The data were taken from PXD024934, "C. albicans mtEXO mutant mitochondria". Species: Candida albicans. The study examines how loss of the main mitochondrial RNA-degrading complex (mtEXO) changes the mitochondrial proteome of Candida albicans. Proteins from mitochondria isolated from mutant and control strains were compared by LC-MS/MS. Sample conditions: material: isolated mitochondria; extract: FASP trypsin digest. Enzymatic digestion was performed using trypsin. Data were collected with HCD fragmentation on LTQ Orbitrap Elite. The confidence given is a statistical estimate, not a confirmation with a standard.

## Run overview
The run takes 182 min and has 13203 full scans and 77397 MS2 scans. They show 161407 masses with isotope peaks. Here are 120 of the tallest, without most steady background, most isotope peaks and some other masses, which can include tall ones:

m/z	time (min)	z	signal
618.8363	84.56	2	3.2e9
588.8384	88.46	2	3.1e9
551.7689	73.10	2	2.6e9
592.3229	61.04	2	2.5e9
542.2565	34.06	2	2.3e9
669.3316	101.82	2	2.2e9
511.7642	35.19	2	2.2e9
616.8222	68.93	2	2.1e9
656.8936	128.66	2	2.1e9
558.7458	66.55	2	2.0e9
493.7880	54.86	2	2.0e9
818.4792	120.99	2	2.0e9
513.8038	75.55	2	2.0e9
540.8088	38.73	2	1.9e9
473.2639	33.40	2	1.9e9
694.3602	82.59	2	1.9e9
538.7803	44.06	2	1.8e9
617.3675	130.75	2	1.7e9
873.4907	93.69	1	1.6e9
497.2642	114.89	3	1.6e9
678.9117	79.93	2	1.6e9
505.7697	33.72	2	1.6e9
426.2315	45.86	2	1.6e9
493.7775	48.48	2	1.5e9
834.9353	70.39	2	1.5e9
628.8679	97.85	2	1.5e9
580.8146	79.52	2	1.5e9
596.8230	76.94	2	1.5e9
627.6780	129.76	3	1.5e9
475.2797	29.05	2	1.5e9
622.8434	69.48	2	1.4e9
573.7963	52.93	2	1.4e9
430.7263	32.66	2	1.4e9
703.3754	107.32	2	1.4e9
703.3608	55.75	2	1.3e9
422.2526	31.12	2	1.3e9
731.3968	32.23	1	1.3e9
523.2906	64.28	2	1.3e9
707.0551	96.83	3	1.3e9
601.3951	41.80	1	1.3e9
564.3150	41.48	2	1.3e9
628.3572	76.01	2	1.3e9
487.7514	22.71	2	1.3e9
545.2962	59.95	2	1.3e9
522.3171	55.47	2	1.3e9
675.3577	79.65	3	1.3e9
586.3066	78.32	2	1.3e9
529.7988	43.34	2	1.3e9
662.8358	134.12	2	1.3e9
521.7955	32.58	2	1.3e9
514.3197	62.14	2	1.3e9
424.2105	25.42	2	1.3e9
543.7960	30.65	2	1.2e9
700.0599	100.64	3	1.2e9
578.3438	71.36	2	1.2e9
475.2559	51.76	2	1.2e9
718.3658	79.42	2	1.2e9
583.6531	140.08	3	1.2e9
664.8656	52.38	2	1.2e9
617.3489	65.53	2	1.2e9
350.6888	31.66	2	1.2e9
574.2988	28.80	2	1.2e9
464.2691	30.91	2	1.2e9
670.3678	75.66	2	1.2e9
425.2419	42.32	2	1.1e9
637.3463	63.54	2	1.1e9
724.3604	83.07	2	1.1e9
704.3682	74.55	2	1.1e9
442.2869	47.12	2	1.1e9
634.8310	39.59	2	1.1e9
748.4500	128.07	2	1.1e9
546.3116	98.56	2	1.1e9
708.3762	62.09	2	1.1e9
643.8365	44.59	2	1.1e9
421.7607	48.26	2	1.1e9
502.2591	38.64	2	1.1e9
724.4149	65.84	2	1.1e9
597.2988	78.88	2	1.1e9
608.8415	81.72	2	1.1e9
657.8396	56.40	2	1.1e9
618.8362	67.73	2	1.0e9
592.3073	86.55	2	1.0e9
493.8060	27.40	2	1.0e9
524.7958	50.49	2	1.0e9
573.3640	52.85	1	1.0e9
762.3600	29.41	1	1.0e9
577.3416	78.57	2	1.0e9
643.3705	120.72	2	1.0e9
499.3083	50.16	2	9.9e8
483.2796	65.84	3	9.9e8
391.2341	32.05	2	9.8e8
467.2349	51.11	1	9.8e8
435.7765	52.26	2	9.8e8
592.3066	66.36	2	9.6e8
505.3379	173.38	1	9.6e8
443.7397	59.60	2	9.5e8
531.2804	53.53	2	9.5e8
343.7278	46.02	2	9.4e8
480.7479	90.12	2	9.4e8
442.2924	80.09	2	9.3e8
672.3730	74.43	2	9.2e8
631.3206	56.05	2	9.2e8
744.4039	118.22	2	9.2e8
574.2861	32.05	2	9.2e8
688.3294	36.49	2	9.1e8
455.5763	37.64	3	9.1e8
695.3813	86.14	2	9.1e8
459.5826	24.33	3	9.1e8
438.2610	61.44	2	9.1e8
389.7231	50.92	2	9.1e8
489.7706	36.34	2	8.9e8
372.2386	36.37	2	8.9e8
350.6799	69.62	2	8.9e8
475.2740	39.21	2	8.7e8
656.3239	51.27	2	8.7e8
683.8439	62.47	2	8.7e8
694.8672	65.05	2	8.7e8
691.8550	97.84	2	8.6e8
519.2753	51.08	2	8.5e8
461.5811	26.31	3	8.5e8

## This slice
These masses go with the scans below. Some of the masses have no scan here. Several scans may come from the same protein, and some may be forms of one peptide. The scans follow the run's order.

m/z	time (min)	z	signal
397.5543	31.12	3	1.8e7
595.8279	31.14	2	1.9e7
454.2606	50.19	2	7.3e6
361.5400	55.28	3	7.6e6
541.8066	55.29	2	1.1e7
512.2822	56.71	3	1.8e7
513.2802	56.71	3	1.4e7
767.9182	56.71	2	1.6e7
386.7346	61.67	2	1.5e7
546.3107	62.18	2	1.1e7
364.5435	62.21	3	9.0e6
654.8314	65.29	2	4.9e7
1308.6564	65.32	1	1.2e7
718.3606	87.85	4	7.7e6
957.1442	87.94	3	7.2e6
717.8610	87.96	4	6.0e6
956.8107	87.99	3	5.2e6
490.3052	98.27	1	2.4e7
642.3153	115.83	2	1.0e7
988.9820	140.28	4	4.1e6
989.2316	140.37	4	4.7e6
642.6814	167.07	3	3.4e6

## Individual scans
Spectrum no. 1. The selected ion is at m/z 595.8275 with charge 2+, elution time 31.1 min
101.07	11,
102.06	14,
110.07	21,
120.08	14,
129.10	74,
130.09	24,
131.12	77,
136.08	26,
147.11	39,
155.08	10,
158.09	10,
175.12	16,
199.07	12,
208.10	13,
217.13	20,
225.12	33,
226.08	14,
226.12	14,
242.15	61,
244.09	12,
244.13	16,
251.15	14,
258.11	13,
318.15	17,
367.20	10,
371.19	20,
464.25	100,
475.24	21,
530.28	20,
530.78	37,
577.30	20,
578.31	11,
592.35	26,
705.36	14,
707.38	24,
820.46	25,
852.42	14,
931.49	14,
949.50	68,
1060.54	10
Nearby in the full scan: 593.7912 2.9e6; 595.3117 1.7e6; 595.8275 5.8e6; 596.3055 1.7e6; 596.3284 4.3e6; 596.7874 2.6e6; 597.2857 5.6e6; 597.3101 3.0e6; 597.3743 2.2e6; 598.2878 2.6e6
Fragment annotation:
immonium Q: 101.07
immonium E: 102.06
y1-H2O: 129.10
y1-NH3: 130.09
immonium Y: 136.08
y1: 147.11
int. PG: 155.08
b2-NH3: 225.12
b2: 242.15
int. DK: 244.13
int. QE: 258.11
int. PGY: 318.15
y3: 367.20
b3: 371.19
y4: 464.25
y9-H2O++: 530.28
y9-NH3++: 530.78
y5: 592.35
y6: 707.38
y7: 820.46
y8-H2O: 931.49
y8: 949.50
y9-NH3: 1060.54
Leading candidate: LQEIDKPGYK
Confidence: 0.99
From: Dao1p (DAO1, A0A1D8PD33)

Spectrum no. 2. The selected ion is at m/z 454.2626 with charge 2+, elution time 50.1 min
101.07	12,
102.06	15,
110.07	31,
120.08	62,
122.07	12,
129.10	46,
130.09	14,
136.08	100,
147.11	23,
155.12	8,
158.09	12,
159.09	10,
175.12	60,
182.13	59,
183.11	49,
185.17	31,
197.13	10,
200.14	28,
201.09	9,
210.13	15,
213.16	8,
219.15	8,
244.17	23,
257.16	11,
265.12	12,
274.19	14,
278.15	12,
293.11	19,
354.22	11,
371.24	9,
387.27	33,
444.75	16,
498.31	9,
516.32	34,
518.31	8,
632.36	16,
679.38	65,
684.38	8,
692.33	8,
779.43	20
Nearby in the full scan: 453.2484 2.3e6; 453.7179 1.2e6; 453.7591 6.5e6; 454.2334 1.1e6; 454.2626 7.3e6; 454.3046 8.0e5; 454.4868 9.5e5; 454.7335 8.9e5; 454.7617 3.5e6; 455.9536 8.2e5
Fragment annotation:
immonium F: 120.08
y1-NH3: 158.09
y1: 175.12
y2-NH3: 257.16
y2: 274.19
y3-NH3: 354.22
y3: 371.24
y4: 518.31
y5: 632.36
y6: 779.43
Leading candidate: KFNFPVR
Confidence: 0.98
From: Dao1p (DAO1, A0A1D8PD33)

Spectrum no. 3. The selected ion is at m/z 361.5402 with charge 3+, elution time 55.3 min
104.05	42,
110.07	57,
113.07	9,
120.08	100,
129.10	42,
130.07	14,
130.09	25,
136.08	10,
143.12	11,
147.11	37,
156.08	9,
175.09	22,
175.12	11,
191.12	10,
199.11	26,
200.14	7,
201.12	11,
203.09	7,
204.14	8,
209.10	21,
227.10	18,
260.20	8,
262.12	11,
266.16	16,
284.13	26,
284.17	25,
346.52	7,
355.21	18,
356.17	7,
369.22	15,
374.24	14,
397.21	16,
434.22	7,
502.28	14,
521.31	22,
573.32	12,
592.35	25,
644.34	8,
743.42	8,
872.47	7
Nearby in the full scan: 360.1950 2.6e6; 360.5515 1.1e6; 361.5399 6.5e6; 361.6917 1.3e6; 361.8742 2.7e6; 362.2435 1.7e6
Fragment annotation:
immonium H: 110.07
immonium F: 120.08
y1-H2O: 129.10
y1-NH3: 130.09
y1: 147.11
int. PE-CO: 199.11
int. AH: 209.10
int. PE: 227.10
y2-H2O: 266.16
int. PEG: 284.13
y2: 284.17
y3: 355.21
int. FAH: 356.17
a4: 369.22
b4: 397.21
y4: 502.28
y5: 573.32
y7: 743.42
y8: 872.47
Leading candidate: LPEGIAFAHK
Confidence: 0.99
From: Dao1p (DAO1, A0A1D8PD33)

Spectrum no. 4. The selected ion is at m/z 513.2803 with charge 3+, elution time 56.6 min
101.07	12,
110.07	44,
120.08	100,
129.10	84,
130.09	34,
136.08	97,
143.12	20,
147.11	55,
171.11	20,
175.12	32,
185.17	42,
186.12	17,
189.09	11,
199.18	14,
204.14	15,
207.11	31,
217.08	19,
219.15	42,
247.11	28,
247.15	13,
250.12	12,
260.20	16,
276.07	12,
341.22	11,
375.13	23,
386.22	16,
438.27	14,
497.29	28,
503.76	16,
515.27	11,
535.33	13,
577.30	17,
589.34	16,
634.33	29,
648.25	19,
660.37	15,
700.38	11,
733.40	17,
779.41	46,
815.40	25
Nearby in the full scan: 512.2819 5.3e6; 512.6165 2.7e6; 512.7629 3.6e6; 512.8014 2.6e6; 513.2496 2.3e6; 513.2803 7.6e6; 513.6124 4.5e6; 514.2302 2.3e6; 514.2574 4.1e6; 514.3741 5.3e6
Fragment annotation:
y1-H2O: 129.10
y1-NH3: 130.09
immonium Y: 136.08
y1: 147.11
b5: 577.30
y6: 589.34
y7: 660.37
Leading candidate: KADYVIN(+0.98)AAGLNASK with an M+2 precursor
Confidence: 0.60
Alternative assignments: KADYVINAAGLNASK with an M+3 precursor - 0.10
From: Dao1p (DAO1, A0A1D8PD33), if the peptide is right

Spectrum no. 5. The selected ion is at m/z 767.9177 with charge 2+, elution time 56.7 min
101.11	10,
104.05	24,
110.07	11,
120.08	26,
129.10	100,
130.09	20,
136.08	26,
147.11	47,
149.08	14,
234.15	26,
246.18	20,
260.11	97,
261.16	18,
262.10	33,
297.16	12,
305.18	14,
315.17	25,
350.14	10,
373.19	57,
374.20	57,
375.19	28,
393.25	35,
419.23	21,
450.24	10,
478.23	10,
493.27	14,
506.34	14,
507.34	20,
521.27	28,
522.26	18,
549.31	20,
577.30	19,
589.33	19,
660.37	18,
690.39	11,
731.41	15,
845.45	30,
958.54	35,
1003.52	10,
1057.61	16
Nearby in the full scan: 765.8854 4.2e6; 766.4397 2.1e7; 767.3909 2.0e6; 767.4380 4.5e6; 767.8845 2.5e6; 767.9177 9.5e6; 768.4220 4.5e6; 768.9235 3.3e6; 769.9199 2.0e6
Fragment annotation:
a1: 101.11
y1-H2O: 129.10
y1-NH3: 130.09
immonium Y: 136.08
y1: 147.11
y2: 234.15
b3-H2O: 297.16
y3: 305.18
b3: 315.17
int. ADY: 350.14
y4: 419.23
a4: 450.24
b4: 478.23
a5: 549.31
b5: 577.30
y6: 589.33
y7: 660.37
b6: 690.39
y8: 731.41
y9: 845.45
y10: 958.54
b10: 1003.52
y11: 1057.61
Leading candidate: KADYVINAAGLNASK
Confidence: 0.99
From: Dao1p (DAO1, A0A1D8PD33)

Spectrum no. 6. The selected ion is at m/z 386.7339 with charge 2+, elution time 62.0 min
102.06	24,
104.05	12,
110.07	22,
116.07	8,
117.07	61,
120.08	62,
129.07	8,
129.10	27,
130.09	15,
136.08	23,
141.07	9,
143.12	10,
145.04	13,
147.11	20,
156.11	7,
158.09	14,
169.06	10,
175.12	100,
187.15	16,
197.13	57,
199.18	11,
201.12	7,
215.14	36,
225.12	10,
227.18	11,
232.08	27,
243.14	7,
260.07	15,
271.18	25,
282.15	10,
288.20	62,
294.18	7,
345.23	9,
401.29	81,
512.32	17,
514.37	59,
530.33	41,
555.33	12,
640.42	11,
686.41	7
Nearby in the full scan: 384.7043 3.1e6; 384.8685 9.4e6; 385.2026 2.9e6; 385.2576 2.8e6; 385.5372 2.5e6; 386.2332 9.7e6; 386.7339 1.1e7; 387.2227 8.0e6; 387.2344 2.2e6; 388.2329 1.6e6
Fragment annotation:
a1: 102.06
y1-H2O: 129.10
y1-NH3: 130.09
y1: 147.11
a2: 215.14
b2-H2O: 225.12
b2: 243.14
b3-H2O: 282.15
y5: 530.33
Leading candidate: EIGNVIK
Confidence: 0.70
From: Dao1p (DAO1, A0A1D8PD33), if the peptide is right

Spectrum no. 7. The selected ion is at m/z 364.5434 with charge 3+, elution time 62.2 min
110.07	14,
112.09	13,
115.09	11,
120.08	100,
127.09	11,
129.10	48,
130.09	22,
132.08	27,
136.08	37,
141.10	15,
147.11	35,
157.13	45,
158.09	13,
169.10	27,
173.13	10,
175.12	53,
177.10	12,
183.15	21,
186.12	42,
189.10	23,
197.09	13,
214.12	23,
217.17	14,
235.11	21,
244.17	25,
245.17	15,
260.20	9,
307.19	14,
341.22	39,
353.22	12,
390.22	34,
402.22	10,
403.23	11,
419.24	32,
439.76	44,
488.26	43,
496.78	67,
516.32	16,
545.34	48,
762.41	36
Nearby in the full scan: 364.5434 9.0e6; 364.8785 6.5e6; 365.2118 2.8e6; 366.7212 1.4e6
Fragment annotation:
immonium R-NH3: 112.09
immonium F: 120.08
y1-NH3: 158.09
y1: 175.12
a2: 186.12
b2-NH3: 197.09
b2: 214.12
y6++: 390.22
y3-NH3: 402.22
y3: 419.24
y7++: 439.76
y8-NH3++: 488.26
y8++: 496.78
y6-NH3: 762.41
Leading candidate: VNVGFRPFR
Confidence: 0.99
From: Dao1p (DAO1, A0A1D8PD33)

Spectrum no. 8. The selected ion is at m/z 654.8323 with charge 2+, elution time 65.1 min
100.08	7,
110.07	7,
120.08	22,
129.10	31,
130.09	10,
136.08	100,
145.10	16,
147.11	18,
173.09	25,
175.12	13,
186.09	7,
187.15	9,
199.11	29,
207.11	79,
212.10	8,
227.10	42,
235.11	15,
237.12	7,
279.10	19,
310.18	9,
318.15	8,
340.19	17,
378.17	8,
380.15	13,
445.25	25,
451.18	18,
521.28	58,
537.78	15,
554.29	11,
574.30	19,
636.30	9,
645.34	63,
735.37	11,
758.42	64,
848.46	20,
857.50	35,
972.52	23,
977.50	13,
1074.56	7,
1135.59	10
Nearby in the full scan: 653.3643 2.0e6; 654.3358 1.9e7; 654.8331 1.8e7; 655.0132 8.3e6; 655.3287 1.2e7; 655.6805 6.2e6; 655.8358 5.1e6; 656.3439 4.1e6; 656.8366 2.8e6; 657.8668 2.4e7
Fragment annotation:
y1-H2O: 129.10
y1-NH3: 130.09
immonium Y: 136.08
y1: 147.11
int. PE-CO: 199.11
a2: 207.11
int. PN: 212.10
int. PE: 227.10
b2: 235.11
y2: 310.18
int. PEL: 340.19
y4: 521.28
y9++: 537.78
int. PELVD: 554.29
y6: 735.37
y7: 848.46
y8: 977.50
y9: 1074.56
Leading candidate: YAPELVDPNYK
Confidence: 0.99
From: Dao1p (DAO1, A0A1D8PD33)
Probably mixed in: ATYDVIAEGNVR, 2+, precursor 654.34. Ions: b2 173.09, y1 175.12, y4 445.25, b4 451.18, y5 574.30, y6 645.34, y7 758.42, y9 972.52, y10 1135.59

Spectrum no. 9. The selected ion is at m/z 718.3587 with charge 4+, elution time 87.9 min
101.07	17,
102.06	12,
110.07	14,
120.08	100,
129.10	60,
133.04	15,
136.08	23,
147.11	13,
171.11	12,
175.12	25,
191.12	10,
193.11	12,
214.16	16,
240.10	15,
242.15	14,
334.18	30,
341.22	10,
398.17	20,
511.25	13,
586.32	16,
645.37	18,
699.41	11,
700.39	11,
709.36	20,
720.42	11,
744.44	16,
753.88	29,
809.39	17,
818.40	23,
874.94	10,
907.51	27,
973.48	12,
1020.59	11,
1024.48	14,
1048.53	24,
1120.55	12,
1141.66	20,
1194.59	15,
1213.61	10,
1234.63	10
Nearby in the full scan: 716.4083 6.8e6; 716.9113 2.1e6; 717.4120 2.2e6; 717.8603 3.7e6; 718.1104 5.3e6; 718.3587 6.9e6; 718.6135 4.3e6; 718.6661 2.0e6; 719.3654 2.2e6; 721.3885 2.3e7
Fragment annotation:
immonium E: 102.06
immonium F: 120.08
immonium C(cam): 133.04
y1: 175.12
int. IIGG: 341.22
b6: 586.32
b7: 699.41
y14++: 753.88
b16-NH3++: 809.39
y15++: 818.40
y16++: 874.94
b10: 973.48
y9: 1048.53
b11: 1120.55
y11: 1234.63
Leading candidate: KEGGTIIGGC(+57.02)FLEGNTSVSEDKELTAR with an M+2 precursor
Confidence: 0.90
From: Dao1p (DAO1, A0A1D8PD33)

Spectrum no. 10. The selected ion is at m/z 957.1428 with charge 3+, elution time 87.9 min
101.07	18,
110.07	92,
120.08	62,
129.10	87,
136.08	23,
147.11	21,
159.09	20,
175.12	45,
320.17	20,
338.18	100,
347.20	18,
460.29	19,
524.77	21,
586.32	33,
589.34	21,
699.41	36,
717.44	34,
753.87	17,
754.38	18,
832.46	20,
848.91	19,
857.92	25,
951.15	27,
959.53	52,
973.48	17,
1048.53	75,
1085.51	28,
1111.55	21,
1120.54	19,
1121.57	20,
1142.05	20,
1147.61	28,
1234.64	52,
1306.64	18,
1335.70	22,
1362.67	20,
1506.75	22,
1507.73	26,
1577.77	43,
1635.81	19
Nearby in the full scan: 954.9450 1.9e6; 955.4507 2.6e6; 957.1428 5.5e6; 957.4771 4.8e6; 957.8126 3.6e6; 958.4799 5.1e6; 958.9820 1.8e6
Fragment annotation:
immonium F: 120.08
y1: 175.12
y3: 347.20
y4: 460.29
y9++: 524.77
b6: 586.32
y5: 589.34
b7: 699.41
y6: 717.44
y14++: 753.87
y14++ M+1: 754.38
y7: 832.46
parent-NH3+++: 951.15
b10: 973.48
y9: 1048.53
y20++: 1085.51
b11: 1120.54
y21++: 1142.05
y10: 1147.61
y11: 1234.64
y12: 1335.70
b13: 1362.67
y14: 1506.75
y15: 1635.81
Leading candidate: KEGGTIIGGC(+57.02)FLEGNTSVSEDKELTAR with an M+1 precursor
Confidence: 0.99
From: Dao1p (DAO1, A0A1D8PD33)

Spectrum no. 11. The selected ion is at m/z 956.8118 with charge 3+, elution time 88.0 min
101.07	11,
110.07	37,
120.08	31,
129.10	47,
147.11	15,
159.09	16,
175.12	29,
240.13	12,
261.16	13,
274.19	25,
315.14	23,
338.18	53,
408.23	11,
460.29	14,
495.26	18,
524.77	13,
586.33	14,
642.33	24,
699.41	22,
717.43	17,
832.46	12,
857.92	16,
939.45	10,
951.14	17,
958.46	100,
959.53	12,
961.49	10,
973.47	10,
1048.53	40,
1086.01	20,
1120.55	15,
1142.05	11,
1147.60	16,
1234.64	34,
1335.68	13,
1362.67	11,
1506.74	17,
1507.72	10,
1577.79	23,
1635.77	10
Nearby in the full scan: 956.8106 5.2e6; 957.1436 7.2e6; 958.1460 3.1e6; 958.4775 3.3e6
Fragment annotation:
immonium F: 120.08
y1: 175.12
b2-H2O: 240.13
int. FL: 261.16
y4: 460.29
y9++: 524.77
b6: 586.33
b7: 699.41
y6: 717.43
y7: 832.46
parent-NH3+++: 951.14
y8: 961.49
b10: 973.47
y9: 1048.53
b11: 1120.55
y21++: 1142.05
y10: 1147.60
y11: 1234.64
y12: 1335.68
b13: 1362.67
y14: 1506.74
y15: 1635.77
Leading candidate: KEGGTIIGGC(+57.02)FLEGNTSVSEDKELTAR
Confidence: 0.99
From: Dao1p (DAO1, A0A1D8PD33)

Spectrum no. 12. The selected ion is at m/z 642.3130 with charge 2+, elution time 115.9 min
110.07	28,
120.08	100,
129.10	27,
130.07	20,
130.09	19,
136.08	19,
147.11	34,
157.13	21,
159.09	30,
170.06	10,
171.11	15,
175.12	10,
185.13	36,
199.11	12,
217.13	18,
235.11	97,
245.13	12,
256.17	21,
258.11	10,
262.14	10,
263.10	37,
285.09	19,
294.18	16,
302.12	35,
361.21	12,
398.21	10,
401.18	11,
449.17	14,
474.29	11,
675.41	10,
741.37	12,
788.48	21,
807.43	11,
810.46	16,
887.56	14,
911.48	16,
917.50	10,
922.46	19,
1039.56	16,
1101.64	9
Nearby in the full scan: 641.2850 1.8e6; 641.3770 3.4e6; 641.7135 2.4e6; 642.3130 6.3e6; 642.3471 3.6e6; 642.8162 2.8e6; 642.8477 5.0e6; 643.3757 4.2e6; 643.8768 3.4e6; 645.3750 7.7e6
Fragment annotation:
immonium F: 120.08
y1-H2O: 129.10
y1-NH3: 130.09
y1: 147.11
a2: 235.11
y2: 262.14
b2: 263.10
y3: 361.21
int. DGFE: 449.17
y4: 474.29
y7: 807.43
y8: 922.46
Leading candidate: DFVDGFEIVDK
Confidence: 0.99
From: Dao1p (DAO1, A0A1D8PD33)

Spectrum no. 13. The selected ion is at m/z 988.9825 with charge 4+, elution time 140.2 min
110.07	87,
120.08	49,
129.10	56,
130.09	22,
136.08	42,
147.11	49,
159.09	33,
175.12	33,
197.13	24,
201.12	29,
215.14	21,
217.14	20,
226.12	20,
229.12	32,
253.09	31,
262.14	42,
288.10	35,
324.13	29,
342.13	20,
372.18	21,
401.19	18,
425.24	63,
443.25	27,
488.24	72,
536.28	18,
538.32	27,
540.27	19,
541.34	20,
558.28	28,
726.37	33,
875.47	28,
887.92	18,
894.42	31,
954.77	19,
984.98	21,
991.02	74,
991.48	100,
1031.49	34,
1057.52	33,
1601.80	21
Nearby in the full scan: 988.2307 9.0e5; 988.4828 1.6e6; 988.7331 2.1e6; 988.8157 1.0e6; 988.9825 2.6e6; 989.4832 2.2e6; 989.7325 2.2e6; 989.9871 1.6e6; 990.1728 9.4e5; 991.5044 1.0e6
Fragment annotation:
immonium H: 110.07
immonium F: 120.08
y1-H2O: 129.10
y1-NH3: 130.09
immonium Y: 136.08
y1: 147.11
immonium W: 159.09
int. IT-H2O: 197.13
a2: 201.12
int. IT: 215.14
b2: 229.12
int. DH: 253.09
y2: 262.14
int. ADH: 324.13
int. PED: 342.13
b4-H2O: 425.24
b4: 443.25
y4: 488.24
b5-H2O: 538.32
y16++: 887.92
y8: 894.42
y9: 1031.49
Leading candidate: LDITIVADHLPGDIDHTYTSPFAGANWHSFATPEDK with an M+1 precursor
Confidence: 0.60
From: Dao1p (DAO1, A0A1D8PD33), if the peptide is right

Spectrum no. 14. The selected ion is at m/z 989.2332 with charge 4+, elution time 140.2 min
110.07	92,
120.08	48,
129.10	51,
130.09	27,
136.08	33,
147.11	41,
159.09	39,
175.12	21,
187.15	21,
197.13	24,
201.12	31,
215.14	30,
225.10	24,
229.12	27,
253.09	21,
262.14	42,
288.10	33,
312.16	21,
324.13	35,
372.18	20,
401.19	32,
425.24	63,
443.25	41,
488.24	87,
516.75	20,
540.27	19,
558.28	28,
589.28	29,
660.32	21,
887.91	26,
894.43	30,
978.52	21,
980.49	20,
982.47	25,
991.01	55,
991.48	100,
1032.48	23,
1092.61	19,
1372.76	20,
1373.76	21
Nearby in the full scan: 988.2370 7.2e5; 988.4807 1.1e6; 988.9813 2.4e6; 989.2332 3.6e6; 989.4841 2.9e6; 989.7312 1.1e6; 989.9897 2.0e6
Fragment annotation:
immonium H: 110.07
immonium F: 120.08
y1-H2O: 129.10
y1-NH3: 130.09
immonium Y: 136.08
y1: 147.11
immonium W: 159.09
int. IT-CO: 187.15
int. IT-H2O: 197.13
a2: 201.12
int. IT: 215.14
int. HS: 225.10
b2: 229.12
int. DH: 253.09
y2: 262.14
int. ADH: 324.13
b4-H2O: 425.24
b4: 443.25
y4: 488.24
y5: 589.28
y6: 660.32
y16++: 887.91
y8: 894.43
b9: 978.52
Leading candidate: LDITIVADHLPGDIDHTYTSPFAGANWHSFATPEDK with an M+2 precursor
Confidence: 0.90
From: Dao1p (DAO1, A0A1D8PD33)

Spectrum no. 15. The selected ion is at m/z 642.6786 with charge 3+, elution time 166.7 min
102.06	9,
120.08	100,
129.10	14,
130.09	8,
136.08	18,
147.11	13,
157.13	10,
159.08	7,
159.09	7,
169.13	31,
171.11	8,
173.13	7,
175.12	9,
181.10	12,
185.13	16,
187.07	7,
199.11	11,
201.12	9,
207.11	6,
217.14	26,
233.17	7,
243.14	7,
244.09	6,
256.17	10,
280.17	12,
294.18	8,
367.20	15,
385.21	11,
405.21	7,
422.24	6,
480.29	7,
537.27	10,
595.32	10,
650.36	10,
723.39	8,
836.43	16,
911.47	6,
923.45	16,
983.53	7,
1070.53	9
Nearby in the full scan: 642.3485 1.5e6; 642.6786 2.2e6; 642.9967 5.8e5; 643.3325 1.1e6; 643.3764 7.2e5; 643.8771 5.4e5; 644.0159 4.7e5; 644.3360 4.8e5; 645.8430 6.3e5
Fragment annotation: none made
Leading candidate: no peptide assigned

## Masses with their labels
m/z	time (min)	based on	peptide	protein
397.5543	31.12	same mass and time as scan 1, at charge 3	LQEIDKPGYK	DAO1
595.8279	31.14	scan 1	LQEIDKPGYK	DAO1
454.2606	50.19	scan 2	KFNFPVR	DAO1
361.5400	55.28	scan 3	LPEGIAFAHK	DAO1
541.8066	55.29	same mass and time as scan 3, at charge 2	LPEGIAFAHK	DAO1
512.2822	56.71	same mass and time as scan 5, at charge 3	KADYVINAAGLNASK	DAO1
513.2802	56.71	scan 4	KADYVIN(+0.98)AAGLNASK with an M+2 precursor (uncertain)	DAO1, if the peptide is right
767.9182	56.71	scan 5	KADYVINAAGLNASK	DAO1
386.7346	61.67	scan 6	EIGNVIK (uncertain)	DAO1, if the peptide is right
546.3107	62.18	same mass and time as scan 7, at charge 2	VNVGFRPFR	DAO1
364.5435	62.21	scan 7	VNVGFRPFR	DAO1
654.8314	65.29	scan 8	YAPELVDPNYK	DAO1
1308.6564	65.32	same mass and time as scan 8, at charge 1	YAPELVDPNYK	DAO1
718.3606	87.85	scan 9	KEGGTIIGGC(+57.02)FLEGNTSVSEDKELTAR with an M+2 precursor	DAO1
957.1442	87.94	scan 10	KEGGTIIGGC(+57.02)FLEGNTSVSEDKELTAR with an M+1 precursor	DAO1
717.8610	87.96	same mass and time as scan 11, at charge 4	KEGGTIIGGC(+57.02)FLEGNTSVSEDKELTAR	DAO1
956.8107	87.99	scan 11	KEGGTIIGGC(+57.02)FLEGNTSVSEDKELTAR	DAO1
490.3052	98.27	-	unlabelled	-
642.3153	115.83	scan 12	DFVDGFEIVDK	DAO1
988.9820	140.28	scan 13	LDITIVADHLPGDIDHTYTSPFAGANWHSFATPEDK with an M+1 precursor (uncertain)	DAO1, if the peptide is right
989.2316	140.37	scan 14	LDITIVADHLPGDIDHTYTSPFAGANWHSFATPEDK with an M+2 precursor	DAO1
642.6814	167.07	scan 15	unlabelled	-

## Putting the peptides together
- Scans 1, 2, 3, 5, 7, 8, 9, 10, 11, 12 and 14: 9 peptides of Dao1p (DAO1, A0A1D8PD33). These scans cover residues 27-62, 64-73, 117-127, 130-139, 186-200, 208-214, 247-273, 281-291 and 302-310 of its 361 residues. Scans 4, 6 and 13 may belong here too.